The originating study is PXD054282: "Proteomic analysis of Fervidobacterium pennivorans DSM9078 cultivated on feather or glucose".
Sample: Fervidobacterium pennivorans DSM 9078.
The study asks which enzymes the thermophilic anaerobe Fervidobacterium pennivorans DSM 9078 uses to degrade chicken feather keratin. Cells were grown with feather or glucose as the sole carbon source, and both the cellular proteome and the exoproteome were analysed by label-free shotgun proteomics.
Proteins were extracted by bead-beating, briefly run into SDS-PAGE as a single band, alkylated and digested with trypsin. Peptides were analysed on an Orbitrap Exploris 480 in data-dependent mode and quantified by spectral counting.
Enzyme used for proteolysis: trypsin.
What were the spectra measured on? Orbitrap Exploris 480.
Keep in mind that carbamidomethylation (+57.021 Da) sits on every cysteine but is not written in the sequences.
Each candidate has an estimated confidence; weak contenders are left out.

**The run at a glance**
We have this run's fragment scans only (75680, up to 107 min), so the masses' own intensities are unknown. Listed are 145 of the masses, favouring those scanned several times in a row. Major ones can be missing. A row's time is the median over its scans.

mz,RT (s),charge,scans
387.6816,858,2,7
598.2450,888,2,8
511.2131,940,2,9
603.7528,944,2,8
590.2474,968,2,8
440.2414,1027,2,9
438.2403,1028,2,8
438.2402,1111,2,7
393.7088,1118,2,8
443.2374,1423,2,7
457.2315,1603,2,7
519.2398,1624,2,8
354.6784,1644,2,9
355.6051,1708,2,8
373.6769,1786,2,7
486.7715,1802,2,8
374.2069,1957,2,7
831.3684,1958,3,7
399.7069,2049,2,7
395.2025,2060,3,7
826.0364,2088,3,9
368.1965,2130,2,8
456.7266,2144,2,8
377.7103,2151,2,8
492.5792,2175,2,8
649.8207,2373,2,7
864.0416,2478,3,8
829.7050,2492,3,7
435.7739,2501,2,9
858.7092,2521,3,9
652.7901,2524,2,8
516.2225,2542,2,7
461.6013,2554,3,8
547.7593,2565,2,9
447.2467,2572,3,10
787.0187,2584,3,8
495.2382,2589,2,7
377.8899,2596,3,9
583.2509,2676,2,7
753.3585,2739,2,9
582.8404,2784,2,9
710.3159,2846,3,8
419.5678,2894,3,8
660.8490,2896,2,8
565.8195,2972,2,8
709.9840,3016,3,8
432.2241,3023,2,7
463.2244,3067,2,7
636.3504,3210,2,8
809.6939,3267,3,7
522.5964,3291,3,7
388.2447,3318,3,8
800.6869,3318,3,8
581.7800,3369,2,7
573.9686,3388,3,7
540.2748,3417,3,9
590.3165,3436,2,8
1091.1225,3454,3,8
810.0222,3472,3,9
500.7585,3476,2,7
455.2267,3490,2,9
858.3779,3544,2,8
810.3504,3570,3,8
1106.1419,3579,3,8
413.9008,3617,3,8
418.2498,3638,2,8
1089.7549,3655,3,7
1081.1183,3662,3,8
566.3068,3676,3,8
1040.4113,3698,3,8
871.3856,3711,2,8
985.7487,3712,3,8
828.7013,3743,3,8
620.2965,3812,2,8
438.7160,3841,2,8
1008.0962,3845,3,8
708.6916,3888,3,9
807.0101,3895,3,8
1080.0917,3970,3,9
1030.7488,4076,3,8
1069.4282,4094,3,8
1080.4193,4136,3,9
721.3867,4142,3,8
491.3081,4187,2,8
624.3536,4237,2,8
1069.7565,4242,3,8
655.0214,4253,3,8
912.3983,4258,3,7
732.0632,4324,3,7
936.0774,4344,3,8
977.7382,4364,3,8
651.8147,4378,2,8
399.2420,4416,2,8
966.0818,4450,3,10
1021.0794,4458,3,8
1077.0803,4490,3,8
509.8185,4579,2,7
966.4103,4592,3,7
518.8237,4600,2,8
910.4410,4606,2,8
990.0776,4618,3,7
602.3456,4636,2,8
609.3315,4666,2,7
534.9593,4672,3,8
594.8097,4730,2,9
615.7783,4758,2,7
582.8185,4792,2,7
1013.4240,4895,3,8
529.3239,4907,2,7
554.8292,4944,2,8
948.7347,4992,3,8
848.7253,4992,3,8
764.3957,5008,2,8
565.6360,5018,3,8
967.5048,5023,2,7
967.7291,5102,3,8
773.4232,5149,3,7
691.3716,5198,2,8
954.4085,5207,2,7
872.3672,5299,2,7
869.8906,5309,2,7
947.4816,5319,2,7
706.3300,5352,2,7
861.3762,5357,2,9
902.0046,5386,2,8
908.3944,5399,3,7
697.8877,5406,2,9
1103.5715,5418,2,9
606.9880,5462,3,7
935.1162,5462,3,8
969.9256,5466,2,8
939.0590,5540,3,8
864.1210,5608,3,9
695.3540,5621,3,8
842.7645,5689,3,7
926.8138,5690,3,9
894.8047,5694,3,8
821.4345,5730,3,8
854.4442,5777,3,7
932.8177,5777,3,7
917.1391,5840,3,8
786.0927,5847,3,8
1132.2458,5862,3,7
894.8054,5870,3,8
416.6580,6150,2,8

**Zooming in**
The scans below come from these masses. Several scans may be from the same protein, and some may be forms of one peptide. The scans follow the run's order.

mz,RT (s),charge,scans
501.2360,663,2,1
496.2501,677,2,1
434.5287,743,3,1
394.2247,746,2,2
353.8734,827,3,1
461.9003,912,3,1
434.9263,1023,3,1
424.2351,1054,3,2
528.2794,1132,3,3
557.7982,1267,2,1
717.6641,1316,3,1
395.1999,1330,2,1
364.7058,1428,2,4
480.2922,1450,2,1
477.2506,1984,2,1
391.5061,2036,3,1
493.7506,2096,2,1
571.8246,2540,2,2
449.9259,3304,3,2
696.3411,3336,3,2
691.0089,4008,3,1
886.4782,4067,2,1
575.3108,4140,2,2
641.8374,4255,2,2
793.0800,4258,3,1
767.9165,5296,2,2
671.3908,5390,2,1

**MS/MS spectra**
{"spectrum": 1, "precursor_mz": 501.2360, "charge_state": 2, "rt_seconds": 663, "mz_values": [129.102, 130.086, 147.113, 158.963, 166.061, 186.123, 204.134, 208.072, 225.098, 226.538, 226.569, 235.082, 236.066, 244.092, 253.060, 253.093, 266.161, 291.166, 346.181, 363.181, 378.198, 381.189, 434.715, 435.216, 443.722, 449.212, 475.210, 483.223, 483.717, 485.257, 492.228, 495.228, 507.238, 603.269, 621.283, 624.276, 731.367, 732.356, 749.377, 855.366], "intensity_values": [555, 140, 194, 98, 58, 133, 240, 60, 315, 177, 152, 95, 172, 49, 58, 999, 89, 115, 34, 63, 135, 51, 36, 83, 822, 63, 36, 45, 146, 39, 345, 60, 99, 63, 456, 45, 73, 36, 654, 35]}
Fragment assignments: 147.11: y1 +K; 204.13: y2 +G; 291.17: y3 +S; 378.20: y4 +S; 507.24: y5 +E; 621.28: y6 +N; 749.38: y7 +K; 443.72: y8^2 +H; 253.09: b2 +DH; 381.19: b3 +K; 495.23: b4 +N; 624.28: b5 +E; 855.37: b8 +SSG; 129.10: y1-H2O; 130.09: y1-NH3; 186.12: y2-H2O; 603.27: y6-H2O; 731.37: y7-H2O; 732.36: y7-NH3; 434.72: y8-H2O^2; 235.08: b2-H2O; 363.18: b3-H2O; 225.10: a2; 492.23: precursor-H2O^2; 244.09: internal NE; 266.16: internal HK
Top candidate: DHKNESSGK (confident)

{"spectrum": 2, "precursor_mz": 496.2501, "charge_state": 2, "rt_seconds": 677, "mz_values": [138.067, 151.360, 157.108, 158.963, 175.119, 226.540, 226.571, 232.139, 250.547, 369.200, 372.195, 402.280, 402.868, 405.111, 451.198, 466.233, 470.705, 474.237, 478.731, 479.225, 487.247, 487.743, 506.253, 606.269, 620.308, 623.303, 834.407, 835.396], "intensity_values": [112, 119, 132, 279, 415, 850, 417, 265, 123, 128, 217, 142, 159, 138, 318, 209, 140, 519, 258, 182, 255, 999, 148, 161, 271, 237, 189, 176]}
Fragment assignments: 175.12: y1 +R; 232.14: y2 +G; 369.20: y3 +H; 506.25: y4 +H; 620.31: y5 +N; 372.20: b4; 623.30: b6 +NH; 157.11: y1-H2O; 606.27: b6-NH3; 487.25: precursor-H2O^2; 487.74: precursor-NH3^2
Top candidate: TGGRNHHGR (confident)

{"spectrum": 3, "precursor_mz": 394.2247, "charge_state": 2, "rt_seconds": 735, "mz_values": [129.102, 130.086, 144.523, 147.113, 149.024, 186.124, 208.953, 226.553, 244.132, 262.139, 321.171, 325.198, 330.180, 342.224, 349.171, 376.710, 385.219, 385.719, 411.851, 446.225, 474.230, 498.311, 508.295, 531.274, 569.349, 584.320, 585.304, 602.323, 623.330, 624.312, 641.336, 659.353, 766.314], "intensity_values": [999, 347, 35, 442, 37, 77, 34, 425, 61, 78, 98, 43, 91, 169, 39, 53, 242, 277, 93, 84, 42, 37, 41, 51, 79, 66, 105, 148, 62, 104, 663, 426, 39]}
Fragment assignments: 147.11: y1 +K; 262.14: y2 +D; 349.17: y3 +S; 446.23: y4 +P; 602.32: y5 +R; 186.12: b2 +GK; 342.22: b3 +R; 641.34: b6 +PSD; 321.17: b6^2; 129.10: y1-H2O; 130.09: y1-NH3; 244.13: y2-H2O; 584.32: y5-H2O; 585.30: y5-NH3; 325.20: b3-NH3; 508.30: b5-H2O; 623.33: b6-H2O; 624.31: b6-NH3; 385.22: precursor-H2O^2
Top candidate: GKRPSDK (confident)

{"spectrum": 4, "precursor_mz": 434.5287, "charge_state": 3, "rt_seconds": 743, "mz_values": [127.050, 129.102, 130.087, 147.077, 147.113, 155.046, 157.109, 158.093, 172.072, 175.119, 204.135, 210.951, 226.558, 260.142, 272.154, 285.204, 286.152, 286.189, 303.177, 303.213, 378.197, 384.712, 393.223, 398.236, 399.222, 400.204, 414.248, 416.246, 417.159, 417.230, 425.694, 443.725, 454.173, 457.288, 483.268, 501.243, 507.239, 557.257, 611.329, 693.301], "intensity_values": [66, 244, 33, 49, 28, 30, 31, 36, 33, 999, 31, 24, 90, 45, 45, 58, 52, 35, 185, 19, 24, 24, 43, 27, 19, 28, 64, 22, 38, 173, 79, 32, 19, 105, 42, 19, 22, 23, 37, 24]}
Against scan 1, the neutral mass is about 300.11 Da heavier. The peaks in common include scan 1's y1, y2, y4, y5 and y8^2.
Fragment assignments: 147.11: y1 +K; 204.14: y2 +G; 378.20: y4 +SS; 507.24: y5 +E; 443.73: y8^2 +HKN; 501.24: y9^2 +D; 172.07: b2 +GN; 129.10: y1-H2O; 130.09: y1-NH3; 155.05: b2-NH3; 454.17: b8-NH3^2
Top candidate: GNEDHKNESSGK (probable)

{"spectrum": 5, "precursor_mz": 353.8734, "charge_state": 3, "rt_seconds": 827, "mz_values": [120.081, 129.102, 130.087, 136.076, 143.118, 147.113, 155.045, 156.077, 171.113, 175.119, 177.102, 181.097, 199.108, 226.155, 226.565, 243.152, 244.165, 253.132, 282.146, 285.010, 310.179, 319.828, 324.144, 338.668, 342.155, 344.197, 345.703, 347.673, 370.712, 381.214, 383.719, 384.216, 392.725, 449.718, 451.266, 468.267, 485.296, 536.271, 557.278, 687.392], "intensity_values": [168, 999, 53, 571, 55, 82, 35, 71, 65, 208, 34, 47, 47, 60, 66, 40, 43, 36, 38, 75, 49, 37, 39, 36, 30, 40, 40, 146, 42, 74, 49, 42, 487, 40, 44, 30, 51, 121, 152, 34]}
Fragment assignments: 175.12: y1 +R; 485.30: y4 +PGR; 243.15: y4^2; 687.39: y6 +TT; 344.20: y6^2; 392.73: y7^2 +P; 468.27: y4-NH3; 383.72: y7-H2O^2; 384.22: y7-NH3^2; 120.08: immonium F
Top candidate: FKPTTPGRR (confident)

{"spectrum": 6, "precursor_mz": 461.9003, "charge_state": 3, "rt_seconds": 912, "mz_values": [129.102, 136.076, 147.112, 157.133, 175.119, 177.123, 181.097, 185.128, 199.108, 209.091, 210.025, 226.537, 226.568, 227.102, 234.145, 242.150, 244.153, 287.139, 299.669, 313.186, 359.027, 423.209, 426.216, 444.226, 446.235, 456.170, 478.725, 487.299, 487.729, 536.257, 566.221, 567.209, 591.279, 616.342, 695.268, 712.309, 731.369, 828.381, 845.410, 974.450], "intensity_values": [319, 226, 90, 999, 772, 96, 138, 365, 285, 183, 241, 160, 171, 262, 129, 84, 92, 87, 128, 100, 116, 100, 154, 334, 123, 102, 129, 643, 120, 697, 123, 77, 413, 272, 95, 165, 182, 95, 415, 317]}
Fragment assignments: 175.12: y1 +R; 487.30: y4 +PSK; 244.15: y4^2; 616.34: y5 +E; 731.37: y6 +D; 845.41: y7 +N; 423.21: y7^2; 974.45: y8 +E; 487.73: y8^2; 536.26: y9^2 +P; 185.13: b2 +AL; 313.19: b3 +Q; 299.67: y5-H2O^2; 828.38: y7-NH3; 478.73: y8-H2O^2; 591.28: y10-H2O^2; 157.13: a2; 199.11: internal PE-CO; 209.09: internal PE-H2O; 227.10: internal PE; 242.15: internal LQ; 456.17: internal PEND
Top candidate: ALQPENDEPSKR (confident)

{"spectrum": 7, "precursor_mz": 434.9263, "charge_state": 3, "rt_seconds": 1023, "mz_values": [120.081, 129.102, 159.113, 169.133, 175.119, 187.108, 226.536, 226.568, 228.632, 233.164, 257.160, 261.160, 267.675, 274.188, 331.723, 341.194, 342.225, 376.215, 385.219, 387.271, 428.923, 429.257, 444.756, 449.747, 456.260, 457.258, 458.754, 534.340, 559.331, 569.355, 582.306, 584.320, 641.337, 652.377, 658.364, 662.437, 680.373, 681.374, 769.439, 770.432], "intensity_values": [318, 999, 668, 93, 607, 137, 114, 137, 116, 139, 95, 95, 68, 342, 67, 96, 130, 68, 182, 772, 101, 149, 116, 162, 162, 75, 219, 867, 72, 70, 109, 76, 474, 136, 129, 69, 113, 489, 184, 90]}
Against scan 3, the neutral mass is about 515.32 Da heavier. The peaks in common include scan 3's b3 and b6. Moved by the same mass: that scan's y1 to 662.44 (y5 here).
Fragment assignments: 175.12: y1 +R; 274.19: y2 +V; 387.27: y3 +I; 534.34: y4 +F; 267.68: y4^2; 662.44: y5 +K; 331.72: y5^2; 559.33: y9^2; 342.23: b3 +GKR; 641.34: b6 +PSD; 769.44: b7 +K; 385.22: b7^2; 458.75: b8^2 +F; 257.16: y2-NH3; 376.22: b7-H2O^2; 449.75: b8-H2O^2; 428.92: precursor-H2O^3; 233.16: internal FI-CO; 261.16: internal FI; 341.19: internal RPS; 120.08: immonium F; 429.26: precursor-H2O^3+i
Top candidate: GKRPSDKFIVR (confident)

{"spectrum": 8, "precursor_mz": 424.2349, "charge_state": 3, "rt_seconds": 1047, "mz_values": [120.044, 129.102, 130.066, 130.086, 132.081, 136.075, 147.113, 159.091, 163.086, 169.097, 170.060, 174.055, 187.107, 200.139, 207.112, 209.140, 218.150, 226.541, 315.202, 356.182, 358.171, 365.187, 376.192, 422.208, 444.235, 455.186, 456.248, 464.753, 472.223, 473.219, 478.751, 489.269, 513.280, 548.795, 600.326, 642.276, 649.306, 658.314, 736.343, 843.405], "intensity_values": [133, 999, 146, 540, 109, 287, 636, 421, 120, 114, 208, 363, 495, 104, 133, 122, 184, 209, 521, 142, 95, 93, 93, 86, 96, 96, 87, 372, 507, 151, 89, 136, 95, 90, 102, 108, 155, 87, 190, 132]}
Fragment assignments: 147.11: y1 +K; 218.15: y2 +A; 315.20: y3 +P; 464.75: y8^2; 600.33: b4; 365.19: b5^2 +E; 843.41: b6 +N; 422.21: b6^2; 478.75: b7^2 +I; 129.10: y1-H2O; 130.09: y1-NH3; 200.14: y2-H2O; 456.25: y8-NH3^2; 548.80: y9-H2O^2; 356.18: b5-H2O^2; 444.24: a3; 169.10: internal PA; 159.09: immonium W
Top candidate: RWEKENIPAK (confident)

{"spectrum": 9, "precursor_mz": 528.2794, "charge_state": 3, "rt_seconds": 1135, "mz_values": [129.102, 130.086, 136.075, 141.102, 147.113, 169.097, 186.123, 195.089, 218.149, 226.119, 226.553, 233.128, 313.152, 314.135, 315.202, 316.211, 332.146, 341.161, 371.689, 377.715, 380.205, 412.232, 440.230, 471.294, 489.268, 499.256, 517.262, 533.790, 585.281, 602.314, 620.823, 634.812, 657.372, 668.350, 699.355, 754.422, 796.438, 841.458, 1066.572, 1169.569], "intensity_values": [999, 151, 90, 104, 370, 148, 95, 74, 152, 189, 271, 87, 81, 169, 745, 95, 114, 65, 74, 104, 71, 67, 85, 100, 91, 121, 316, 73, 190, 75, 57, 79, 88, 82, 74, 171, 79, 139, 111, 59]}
Fragment assignments: 147.11: y1 +K; 218.15: y2 +A; 315.20: y3 +P; 471.29: y5 +GV; 657.37: y6 +W; 754.42: y7 +P; 377.72: y7^2; 841.46: y8 +S; 1066.57: y10 +PQ; 533.79: y10^2; 602.31: y11^2 +H; 699.36: y13^2 +GH; 186.12: b2 +GK; 380.21: b4 +GH; 517.26: b5 +H; 371.69: b7^2 +PQ; 1169.57: b11; 585.28: b11^2; 634.81: b12^2 +V; 129.10: y1-H2O; 130.09: y1-NH3; 412.23: y8-H2O^2; 169.10: b2-NH3; 226.12: b3-NH3; 499.26: b5-H2O; 489.27: a5; 195.09: internal GH; 313.15: internal PQS; 332.15: internal GHH; 341.16: internal PWG; 440.23: internal PWGV
Top candidate: GKGHHPQSPWGVPAK (confident)

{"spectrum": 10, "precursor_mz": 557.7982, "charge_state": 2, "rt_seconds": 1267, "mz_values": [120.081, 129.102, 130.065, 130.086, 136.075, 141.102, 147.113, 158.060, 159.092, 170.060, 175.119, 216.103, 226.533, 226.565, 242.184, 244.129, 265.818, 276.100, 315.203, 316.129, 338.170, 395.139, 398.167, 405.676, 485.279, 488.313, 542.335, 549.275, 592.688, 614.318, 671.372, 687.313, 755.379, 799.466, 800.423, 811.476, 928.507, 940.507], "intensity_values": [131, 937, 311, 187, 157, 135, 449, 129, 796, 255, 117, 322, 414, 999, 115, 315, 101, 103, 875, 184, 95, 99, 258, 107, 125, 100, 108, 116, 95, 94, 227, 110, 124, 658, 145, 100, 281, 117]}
Compared with scan 8, this peptide measures about 156.10 Da lighter. The peaks in common include scan 8's y1 and y3. Moved by the same mass: that scan's b6 to 687.31 (b5 here).
Fragment assignments: 147.11: y1 +K; 315.20: y3 +PA; 542.34: y5 +NI; 671.37: y6 +E; 799.47: y7 +K; 928.51: y8 +E; 316.13: b2 +WE; 687.31: b5 +KEN; 129.10: y1-H2O; 130.09: y1-NH3; 159.09: immonium W
Top candidate: WEKENIPAK (confident)

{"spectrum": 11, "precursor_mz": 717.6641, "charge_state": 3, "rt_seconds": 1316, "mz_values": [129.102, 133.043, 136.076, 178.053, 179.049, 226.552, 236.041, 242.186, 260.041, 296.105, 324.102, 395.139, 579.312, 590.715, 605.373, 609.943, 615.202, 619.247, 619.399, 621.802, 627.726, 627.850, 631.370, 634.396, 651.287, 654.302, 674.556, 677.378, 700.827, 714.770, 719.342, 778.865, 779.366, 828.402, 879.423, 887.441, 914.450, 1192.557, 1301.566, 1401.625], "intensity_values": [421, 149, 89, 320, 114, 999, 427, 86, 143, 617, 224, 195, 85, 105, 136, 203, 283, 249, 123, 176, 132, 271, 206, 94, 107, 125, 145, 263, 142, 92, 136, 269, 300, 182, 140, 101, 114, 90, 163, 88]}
Fragment assignments: 1301.57: y12; 651.29: y12^2; 700.83: y13^2 +V; 778.87: y15^2 +GV; 828.40: y16^2 +V; 914.45: y18^2 +AT; 324.10: b2 +CY; 395.14: b3 +A; 129.10: y1-H2O; 133.04: a1; 296.11: a2; 136.08: immonium Y; 779.37: y15^2+i
Top candidate: CYATVGVVGNEDHKNESSGK (probable)

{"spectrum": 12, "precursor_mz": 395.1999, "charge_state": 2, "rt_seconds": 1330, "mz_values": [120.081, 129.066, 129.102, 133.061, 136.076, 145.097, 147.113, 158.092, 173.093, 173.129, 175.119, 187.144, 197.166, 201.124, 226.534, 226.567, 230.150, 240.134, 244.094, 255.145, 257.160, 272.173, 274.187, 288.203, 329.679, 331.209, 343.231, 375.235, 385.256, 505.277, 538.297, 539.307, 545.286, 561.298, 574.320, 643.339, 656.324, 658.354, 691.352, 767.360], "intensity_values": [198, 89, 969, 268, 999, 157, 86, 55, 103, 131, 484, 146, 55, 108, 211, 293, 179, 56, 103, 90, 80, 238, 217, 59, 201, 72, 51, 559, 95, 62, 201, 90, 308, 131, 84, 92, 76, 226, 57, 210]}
Fragment assignments: 175.12: y1 +R; 288.20: y2 +L; 561.30: y5 +SGE; 658.35: y6 +P; 329.68: y6^2; 158.09: y1-NH3
Top candidate: MPSGELR (probable)

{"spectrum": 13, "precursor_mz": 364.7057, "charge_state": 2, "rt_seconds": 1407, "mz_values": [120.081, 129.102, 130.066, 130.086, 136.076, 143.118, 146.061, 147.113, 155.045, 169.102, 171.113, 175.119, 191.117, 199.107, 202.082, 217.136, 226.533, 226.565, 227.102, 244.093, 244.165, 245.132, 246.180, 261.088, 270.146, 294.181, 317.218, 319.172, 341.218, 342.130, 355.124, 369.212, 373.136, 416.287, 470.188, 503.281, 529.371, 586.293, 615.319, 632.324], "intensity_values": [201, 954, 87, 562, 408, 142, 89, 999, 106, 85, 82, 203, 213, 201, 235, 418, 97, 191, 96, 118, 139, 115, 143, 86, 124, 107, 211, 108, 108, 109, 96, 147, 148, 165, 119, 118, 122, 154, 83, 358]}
Fragment assignments: nothing assigned
Top candidate: no peptide assigned

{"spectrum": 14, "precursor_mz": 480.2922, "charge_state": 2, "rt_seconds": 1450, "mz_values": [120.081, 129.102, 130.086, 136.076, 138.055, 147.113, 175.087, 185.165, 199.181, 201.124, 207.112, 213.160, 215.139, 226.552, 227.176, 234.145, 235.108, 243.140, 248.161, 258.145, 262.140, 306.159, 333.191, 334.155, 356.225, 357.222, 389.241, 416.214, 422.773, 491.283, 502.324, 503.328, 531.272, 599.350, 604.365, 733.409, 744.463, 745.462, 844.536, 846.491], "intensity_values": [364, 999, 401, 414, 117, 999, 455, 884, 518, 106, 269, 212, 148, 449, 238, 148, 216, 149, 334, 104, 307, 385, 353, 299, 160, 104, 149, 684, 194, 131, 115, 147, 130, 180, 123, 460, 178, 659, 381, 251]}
Fragment assignments: 147.11: y1 +K; 248.16: y2 +T; 491.28: y4 +KD; 604.37: y5 +I; 733.41: y6 +E; 846.49: y7 +L; 227.18: b2 +IL; 129.10: y1-H2O; 130.09: y1-NH3; 199.18: a2
Top candidate: ILEIKDTK (confident)

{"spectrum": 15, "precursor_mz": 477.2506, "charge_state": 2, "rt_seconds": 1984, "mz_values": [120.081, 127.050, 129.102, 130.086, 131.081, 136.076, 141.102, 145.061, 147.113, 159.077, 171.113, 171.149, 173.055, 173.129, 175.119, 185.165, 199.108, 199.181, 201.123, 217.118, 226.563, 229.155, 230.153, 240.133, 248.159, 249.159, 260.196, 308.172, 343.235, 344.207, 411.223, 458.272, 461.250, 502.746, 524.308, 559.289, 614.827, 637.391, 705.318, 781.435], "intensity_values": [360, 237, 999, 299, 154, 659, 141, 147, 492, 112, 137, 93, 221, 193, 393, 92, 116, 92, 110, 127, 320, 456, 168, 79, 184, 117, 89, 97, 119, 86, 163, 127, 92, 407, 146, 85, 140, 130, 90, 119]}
Fragment assignments: 147.11: y1 +K; 248.16: y2 +T; 411.22: y3 +Y; 524.31: y4 +I; 637.39: y5 +L; 781.44: y7 +GS; 173.06: b2 +GD; 129.10: y1-H2O; 130.09: y1-NH3; 145.06: a2; 136.08: immonium Y
Top candidate: GDGSLIYTK (confident)

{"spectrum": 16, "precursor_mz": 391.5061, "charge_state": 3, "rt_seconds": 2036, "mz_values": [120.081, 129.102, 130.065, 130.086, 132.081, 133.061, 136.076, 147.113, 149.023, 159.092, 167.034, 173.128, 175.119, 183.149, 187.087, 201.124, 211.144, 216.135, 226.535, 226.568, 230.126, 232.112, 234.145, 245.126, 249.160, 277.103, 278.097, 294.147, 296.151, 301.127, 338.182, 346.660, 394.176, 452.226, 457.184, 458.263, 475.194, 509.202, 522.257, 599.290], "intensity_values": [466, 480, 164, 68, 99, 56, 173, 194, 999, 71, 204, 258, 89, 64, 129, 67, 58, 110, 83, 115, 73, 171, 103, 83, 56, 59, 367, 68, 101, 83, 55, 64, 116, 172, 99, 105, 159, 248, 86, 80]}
Fragment assignments: 147.11: y1 +K; 234.15: y2 +S; 394.18: y3 +C; 509.20: y4 +D; 216.14: b2 +SK; 129.10: y1-H2O; 130.09: y1-NH3; 120.08: immonium F; 159.09: immonium W
Top candidate: SKDWFDCSK (confident)

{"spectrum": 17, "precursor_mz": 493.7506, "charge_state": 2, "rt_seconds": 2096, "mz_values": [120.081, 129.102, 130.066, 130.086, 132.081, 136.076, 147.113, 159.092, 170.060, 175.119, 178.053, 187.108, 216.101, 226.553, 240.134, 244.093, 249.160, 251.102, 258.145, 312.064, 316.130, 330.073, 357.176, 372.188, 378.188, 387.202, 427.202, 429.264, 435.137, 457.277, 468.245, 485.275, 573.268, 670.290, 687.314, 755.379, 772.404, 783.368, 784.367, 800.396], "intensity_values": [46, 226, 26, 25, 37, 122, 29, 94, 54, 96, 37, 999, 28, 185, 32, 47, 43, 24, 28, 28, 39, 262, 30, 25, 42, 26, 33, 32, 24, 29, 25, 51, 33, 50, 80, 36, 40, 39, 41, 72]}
Compared with scan 10, this peptide measures about 128.10 Da lighter. Recurring here: that scan's b2 and b5. Moved by the same mass: that scan's y3 to 187.11 (y2 here).
Fragment assignments: 187.11: y2 +PA; 316.13: b2 +WE; 573.27: b4 +KE; 687.31: b5 +N; 800.40: b6 +I; 427.20: b3-NH3; 670.29: b5-NH3; 783.37: b6-NH3; 772.40: a6; 240.13: internal EK-H2O; 244.09: internal EN; 258.15: internal EK; 357.18: internal ENI; 372.19: internal KEN; 485.28: internal KENI; 159.09: immonium W
Top candidate: WEKENIPA (probable)

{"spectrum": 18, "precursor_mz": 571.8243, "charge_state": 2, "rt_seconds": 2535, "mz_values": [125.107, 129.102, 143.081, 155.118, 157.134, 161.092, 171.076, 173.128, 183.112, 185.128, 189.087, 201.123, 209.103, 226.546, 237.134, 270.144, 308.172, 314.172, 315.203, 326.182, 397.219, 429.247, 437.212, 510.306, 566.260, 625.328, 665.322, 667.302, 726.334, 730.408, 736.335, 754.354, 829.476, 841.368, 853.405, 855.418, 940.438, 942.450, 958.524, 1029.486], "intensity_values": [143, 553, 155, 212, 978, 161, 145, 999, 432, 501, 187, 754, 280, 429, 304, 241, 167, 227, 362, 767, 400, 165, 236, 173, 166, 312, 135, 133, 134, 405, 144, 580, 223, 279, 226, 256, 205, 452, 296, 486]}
Fragment assignments: 315.20: y3 +PAK; 429.25: y4 +N; 730.41: y7 +STI; 829.48: y8 +V; 958.52: y9 +E; 185.13: b2 +AI; 314.17: b3 +E; 129.10: y1-H2O; 201.12: y2-NH3; 157.13: a2
Top candidate: AIEVSTINPAK (confident)

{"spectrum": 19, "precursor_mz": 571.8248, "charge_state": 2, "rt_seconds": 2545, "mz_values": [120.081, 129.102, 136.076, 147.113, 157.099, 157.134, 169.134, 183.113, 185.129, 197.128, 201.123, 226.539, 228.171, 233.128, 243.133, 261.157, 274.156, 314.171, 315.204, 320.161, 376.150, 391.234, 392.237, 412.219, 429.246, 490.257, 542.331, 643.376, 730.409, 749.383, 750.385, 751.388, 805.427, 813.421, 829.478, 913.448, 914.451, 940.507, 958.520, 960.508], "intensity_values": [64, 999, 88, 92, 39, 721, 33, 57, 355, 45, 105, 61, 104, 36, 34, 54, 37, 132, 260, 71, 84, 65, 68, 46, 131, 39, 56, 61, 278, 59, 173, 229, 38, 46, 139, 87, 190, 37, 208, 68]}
The same precursor as scan 18 and at about the same time. Recurring here: scan 18's b2, b3, y3, y4, y7, y8 and y9.
Fragment assignments: 147.11: y1 +K; 315.20: y3 +PA; 429.25: y4 +N; 542.33: y5 +I; 643.38: y6 +T; 730.41: y7 +S; 829.48: y8 +V; 958.52: y9 +E; 185.13: b2 +AI; 314.17: b3 +E; 129.10: y1-H2O; 201.12: y2-NH3; 412.22: y4-NH3; 940.51: y9-H2O; 157.13: a2; 243.13: internal IE
Top candidate: AIEVSTINPAK (confident)

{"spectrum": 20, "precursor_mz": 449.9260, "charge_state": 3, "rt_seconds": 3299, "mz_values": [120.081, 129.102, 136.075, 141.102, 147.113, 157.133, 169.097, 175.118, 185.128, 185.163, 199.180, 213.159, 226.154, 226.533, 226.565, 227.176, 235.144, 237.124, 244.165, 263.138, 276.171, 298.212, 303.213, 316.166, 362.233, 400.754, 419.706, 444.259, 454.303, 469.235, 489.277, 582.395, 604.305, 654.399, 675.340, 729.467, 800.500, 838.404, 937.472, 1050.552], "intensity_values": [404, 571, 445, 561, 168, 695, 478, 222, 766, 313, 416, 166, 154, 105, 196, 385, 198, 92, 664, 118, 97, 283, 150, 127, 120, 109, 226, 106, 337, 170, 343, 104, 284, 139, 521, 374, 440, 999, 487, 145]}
Fragment assignments: 175.12: y1 +R; 303.21: y2 +K; 489.28: y4 +GE; 604.31: y5 +D; 675.34: y6 +A; 838.40: y7 +Y; 419.71: y7^2; 937.47: y8 +V; 469.24: y8^2; 1050.55: y9 +L; 185.13: b2 +IA; 298.21: b3 +L; 157.13: a2; 185.16: internal LV-CO; 199.18: internal LL-CO; 213.16: internal LV; 227.18: internal LL; 235.14: internal VY-CO; 263.14: internal VY; 136.08: immonium Y
Top candidate: IALLVYADGEKR (confident)

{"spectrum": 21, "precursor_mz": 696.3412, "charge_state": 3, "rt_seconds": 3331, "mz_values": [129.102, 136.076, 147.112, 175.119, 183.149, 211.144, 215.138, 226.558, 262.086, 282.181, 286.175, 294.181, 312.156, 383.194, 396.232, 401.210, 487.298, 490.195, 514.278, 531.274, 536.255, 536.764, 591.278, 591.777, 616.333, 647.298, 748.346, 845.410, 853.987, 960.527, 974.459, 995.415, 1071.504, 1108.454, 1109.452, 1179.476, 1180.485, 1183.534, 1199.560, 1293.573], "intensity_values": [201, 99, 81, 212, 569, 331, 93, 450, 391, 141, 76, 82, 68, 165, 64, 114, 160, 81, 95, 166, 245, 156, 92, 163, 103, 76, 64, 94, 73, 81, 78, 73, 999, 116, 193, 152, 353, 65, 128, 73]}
Relative to scan 6, the neutral mass is about 703.32 Da heavier. Recurring here: scan 6's y1, y4, y7, y8 and y9^2.
Fragment assignments: 175.12: y1 +R; 487.30: y4 +PSK; 845.41: y7 +NDE; 974.46: y8 +E; 1071.50: y9 +P; 536.26: y9^2; 1199.56: y10 +Q; 262.09: b3 +GGM(ox); 490.20: b5 +ID; 591.28: y10-H2O^2; 591.78: y10-NH3^2; 286.18: internal LTA
Top candidate: GGM(ox)IDLTALQPENDEPSKR (confident)

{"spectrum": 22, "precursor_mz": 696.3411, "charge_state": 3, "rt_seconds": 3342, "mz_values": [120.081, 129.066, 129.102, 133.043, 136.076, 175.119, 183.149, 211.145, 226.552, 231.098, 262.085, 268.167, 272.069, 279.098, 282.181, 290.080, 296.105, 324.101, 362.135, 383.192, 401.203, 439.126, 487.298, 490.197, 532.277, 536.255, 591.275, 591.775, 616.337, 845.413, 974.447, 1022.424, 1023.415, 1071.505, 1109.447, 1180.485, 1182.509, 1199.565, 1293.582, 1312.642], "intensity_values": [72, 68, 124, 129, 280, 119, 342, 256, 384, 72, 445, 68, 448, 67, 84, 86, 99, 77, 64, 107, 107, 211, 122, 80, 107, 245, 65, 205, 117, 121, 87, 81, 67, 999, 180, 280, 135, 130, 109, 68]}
The same precursor as scan 21 and at about the same time. Shared peaks include scan 21's b5, y1, y4, y7, y8, y9, y9^2 and y10.
Fragment assignments: 175.12: y1 +R; 487.30: y4 +PSK; 616.34: y5 +E; 845.41: y7 +ND; 974.45: y8 +E; 1071.51: y9 +P; 536.26: y9^2; 1199.57: y10 +Q; 1312.64: y11 +L; 262.09: b3 +GGM(ox); 490.20: b5 +ID; 591.28: y10-H2O^2; 591.78: y10-NH3^2; 401.20: internal DLTA
Top candidate: GGM(ox)IDLTALQPENDEPSKR (confident)

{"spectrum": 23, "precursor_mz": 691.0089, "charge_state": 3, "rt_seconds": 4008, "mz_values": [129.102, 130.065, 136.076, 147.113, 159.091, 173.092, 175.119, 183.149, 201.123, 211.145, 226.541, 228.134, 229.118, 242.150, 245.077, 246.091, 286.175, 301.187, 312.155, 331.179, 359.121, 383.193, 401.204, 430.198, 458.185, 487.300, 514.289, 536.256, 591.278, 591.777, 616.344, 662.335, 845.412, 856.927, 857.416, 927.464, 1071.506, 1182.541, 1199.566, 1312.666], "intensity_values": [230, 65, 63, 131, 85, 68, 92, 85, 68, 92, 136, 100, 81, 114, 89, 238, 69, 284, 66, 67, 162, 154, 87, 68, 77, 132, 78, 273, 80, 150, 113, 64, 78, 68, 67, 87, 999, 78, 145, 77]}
Against scan 22, the neutral mass is about 16.00 Da lighter. Recurring here: scan 22's y1, y4, y5, y7, y9, y9^2 and y10. Moved by the same mass: that scan's b3 to 246.09.
Fragment assignments: 175.12: y1 +R; 487.30: y4 +PSK; 616.34: y5 +E; 845.41: y7 +ND; 1071.51: y9 +PE; 536.26: y9^2; 1199.57: y10 +Q; 856.93: y15^2; 246.09: b3 +GGM; 1182.54: y10-NH3; 591.28: y10-H2O^2; 591.78: y10-NH3^2; 173.09: internal TA; 201.12: internal ID-CO; 229.12: internal ID; 242.15: internal LQ; 245.08: internal DE; 286.18: internal LTA; 359.12: internal END; 401.20: internal DLTA
Top candidate: GGMIDLTALQPENDEPSKR (confident)

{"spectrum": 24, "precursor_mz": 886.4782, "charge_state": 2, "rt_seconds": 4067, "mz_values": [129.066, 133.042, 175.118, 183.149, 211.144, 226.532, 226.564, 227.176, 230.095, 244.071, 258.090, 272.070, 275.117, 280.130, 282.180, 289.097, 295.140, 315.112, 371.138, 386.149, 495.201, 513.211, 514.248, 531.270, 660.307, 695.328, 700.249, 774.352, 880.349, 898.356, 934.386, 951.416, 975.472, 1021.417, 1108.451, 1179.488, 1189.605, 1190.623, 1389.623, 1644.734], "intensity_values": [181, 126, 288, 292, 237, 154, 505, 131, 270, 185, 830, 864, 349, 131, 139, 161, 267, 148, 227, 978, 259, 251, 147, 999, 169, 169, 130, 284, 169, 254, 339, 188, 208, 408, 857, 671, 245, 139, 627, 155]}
Fragment assignments: 975.47: y10; 1189.61: y12 +TI; 227.18: b2 +LL
Top candidate: LLENITISSDGQGSLPK (possible)

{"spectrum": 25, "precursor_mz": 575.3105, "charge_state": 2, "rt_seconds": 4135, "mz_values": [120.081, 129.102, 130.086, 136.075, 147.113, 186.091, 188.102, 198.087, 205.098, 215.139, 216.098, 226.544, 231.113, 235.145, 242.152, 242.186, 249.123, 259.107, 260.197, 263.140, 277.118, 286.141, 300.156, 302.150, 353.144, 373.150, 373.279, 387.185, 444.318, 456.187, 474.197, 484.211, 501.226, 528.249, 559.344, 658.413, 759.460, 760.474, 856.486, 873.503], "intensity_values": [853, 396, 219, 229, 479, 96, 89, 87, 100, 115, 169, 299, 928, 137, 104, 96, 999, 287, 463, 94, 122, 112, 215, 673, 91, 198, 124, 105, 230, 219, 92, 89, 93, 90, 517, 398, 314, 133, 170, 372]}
Fragment assignments: 147.11: y1 +K; 260.20: y2 +L; 373.28: y3 +I; 444.32: y4 +A; 559.34: y5 +D; 658.41: y6 +V; 759.46: y7 +T; 873.50: y8 +N; 277.12: b2 +EF; 129.10: y1-H2O; 130.09: y1-NH3; 242.19: y2-H2O; 259.11: b2-H2O; 373.15: b3-H2O; 474.20: b4-H2O; 249.12: a2; 188.10: internal NT-CO; 198.09: internal NT-H2O; 216.10: internal NT; 286.14: internal VDA; 300.16: internal DAI; 387.19: internal TVDA; 120.08: immonium F
Top candidate: EFNTVDAILK (confident)

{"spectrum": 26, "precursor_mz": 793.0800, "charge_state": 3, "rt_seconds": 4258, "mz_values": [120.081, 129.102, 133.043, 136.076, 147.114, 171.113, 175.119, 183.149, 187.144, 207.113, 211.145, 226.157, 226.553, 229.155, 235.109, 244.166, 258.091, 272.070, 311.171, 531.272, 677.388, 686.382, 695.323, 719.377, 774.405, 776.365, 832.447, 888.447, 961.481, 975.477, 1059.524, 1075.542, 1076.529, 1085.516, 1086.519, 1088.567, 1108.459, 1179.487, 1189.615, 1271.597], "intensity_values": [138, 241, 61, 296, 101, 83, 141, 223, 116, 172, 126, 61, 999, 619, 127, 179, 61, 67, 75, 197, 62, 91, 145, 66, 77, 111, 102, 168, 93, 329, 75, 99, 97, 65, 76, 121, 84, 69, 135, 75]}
Fragment assignments: 147.11: y1 +K; 244.17: y2 +P; 686.38: y7; 888.45: y9 +SD; 975.48: y10 +S; 1088.57: y11 +I; 1189.62: y12 +T; 235.11: b2 +AY; 719.38: b6; 832.45: b7 +L; 1075.54: b9 +EN; 129.10: y1-H2O; 226.16: y2-H2O; 207.11: a2; 136.08: immonium Y
Top candidate: AYENKLLENITISSDGQGSLPK (confident)

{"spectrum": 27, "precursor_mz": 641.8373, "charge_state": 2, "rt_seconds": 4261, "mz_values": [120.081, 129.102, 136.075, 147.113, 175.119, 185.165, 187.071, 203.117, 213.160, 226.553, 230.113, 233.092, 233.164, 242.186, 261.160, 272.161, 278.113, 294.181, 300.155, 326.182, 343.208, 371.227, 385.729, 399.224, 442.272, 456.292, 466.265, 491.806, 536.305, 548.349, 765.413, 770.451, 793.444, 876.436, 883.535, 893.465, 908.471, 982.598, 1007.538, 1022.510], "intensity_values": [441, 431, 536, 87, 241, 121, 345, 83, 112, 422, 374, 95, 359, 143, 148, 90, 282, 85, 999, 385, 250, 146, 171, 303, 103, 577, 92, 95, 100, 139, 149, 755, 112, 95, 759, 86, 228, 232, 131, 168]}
Fragment assignments: 147.11: y1 +K; 466.27: y4 +FAT; 765.41: y7 +GLE; 893.47: y8 +Q; 1022.51: y9 +E; 261.16: b2 +LF; 129.10: y1-H2O; 876.44: y8-NH3; 233.16: a2; 120.08: immonium F
Top candidate: LFEQGLEFATK (confident)
Probable second peptide in the scan: YNVDSAVLEFK (2+), giving 278.11: b2; 294.18: y2; 536.31: y4; 793.44: y7; 908.47: y8; 1007.54: y9

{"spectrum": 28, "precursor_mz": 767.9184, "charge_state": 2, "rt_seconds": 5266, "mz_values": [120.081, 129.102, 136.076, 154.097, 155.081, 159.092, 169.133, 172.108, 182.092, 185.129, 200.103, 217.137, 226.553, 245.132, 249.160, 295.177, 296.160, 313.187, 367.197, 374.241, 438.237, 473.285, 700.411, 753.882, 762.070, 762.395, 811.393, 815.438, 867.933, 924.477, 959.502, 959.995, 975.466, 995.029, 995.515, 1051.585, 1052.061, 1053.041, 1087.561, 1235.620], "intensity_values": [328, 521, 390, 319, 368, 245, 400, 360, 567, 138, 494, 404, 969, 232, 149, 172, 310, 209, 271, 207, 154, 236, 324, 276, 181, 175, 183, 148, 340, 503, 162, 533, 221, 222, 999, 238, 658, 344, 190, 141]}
Fragment assignments: 374.24: y3 +KNI; 245.13: b2 +LM; 217.14: a2; 120.08: immonium F
Top candidate: LMFNTQLEAIKNI (possible)
Probable second peptide in the scan: QAIAALIDRDFICNQVLQGR (3+), giving 200.10: b2; 313.19: b3; 473.29: y4; 700.41: y6; 1087.56: y9

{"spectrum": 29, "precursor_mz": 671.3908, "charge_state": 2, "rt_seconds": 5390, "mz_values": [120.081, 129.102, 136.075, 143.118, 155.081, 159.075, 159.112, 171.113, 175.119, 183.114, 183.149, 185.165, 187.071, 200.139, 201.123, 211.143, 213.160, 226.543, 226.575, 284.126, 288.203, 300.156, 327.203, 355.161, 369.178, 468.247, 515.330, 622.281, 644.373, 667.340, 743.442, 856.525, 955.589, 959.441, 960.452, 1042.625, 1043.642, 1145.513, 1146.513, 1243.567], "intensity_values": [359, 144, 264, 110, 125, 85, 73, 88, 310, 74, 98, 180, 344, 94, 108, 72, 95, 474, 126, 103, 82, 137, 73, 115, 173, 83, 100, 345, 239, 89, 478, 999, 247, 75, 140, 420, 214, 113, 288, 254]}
Fragment assignments: 175.12: y1 +R; 288.20: y2 +I; 515.33: y4 +QV; 644.37: y5 +E; 743.44: y6 +V; 856.53: y7 +I; 955.59: y8 +V; 1042.63: y9 +S; 187.07: b2 +GE; 300.16: b3 +L; 369.18: b4-H2O; 468.25: b5-H2O; 159.08: a2; 183.11: internal LS-H2O; 185.17: internal VI-CO; 201.12: internal LS; 213.16: internal VI
Top candidate: GELSVIVEQVIR (confident)

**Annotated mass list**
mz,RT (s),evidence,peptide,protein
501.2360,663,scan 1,DHKNESSGK,rplB
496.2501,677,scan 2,TGGRNHHGR,rplB
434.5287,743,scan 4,GNEDHKNESSGK,rplB
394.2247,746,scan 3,GKRPSDK,rplB
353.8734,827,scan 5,FKPTTPGRR,rplB
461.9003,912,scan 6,ALQPENDEPSKR,Isoaspartyl dipeptidase (H9UDV0)
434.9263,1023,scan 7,GKRPSDKFIVR,rplB
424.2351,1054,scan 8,RWEKENIPAK,rplB
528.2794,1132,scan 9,GKGHHPQSPWGVPAK,rplB
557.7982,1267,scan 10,WEKENIPAK,rplB
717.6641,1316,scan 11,CYATVGVVGNEDHKNESSGK,rplB
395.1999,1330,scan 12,MPSGELR,rplB
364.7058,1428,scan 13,unassigned,-
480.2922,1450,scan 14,ILEIKDTK,"Uncharacterized membrane protein, possible Na+ channel or pump (H9UAW7)"
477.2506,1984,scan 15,GDGSLIYTK,"Uncharacterized membrane protein, possible Na+ channel or pump (H9UAW7)"
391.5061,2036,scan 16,SKDWFDCSK,Exopolyphosphatase-like enzyme (H9UBL0)
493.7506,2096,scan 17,WEKENIPA,rplB
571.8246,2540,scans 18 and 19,AIEVSTINPAK,Isoaspartyl dipeptidase (H9UDV0)
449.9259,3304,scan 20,IALLVYADGEKR,rplB
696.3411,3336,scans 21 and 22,GGM(ox)IDLTALQPENDEPSKR,Isoaspartyl dipeptidase (H9UDV0)
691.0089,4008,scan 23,GGMIDLTALQPENDEPSKR,Isoaspartyl dipeptidase (H9UDV0)
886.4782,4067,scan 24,LLENITISSDGQGSLPK (uncertain),"Isoaspartyl dipeptidase (H9UDV0), if the peptide is right"
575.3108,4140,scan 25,EFNTVDAILK,Isoaspartyl dipeptidase (H9UDV0)
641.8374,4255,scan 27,LFEQGLEFATK,Isoaspartyl dipeptidase (H9UDV0)
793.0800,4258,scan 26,AYENKLLENITISSDGQGSLPK,Isoaspartyl dipeptidase (H9UDV0)
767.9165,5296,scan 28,LMFNTQLEAIKNI (uncertain),"Exopolyphosphatase-like enzyme (H9UBL0), if the peptide is right"
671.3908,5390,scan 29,GELSVIVEQVIR,Exopolyphosphatase-like enzyme (H9UBL0)

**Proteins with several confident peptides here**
- Scans 1, 2, 3, 4, 5, 7, 8, 9, 10, 11, 12, 17 and 20: 13 peptides of Large ribosomal subunit protein uL2 (rplB, H9UD94). These scans cover residues 6-14, 40-48, 69-78, 92-103, 177-183, 189-208, 240-254 and 261-271 of its 275 residues.
- Scans 6, 18, 19, 21, 22, 23, 25, 26 and 27: 6 peptides of Isoaspartyl dipeptidase (Ferpe_1634, H9UDV0). These scans cover residues 230-291 and 326-336 of its 386 residues. Scan 24 may belong here too.
- Scans 14 and 15: 2 peptides of Uncharacterized membrane protein, possible Na+ channel or pump (Ferpe_0522, H9UAW7). These scans cover residues 124-132 and 199-206 of its 229 residues.
- Scans 16 and 29: 2 peptides of Exopolyphosphatase-like enzyme (Ferpe_0786, H9UBL0). These scans cover residues 276-284 and 304-315 of its 331 residues. Scan 28 may belong here too.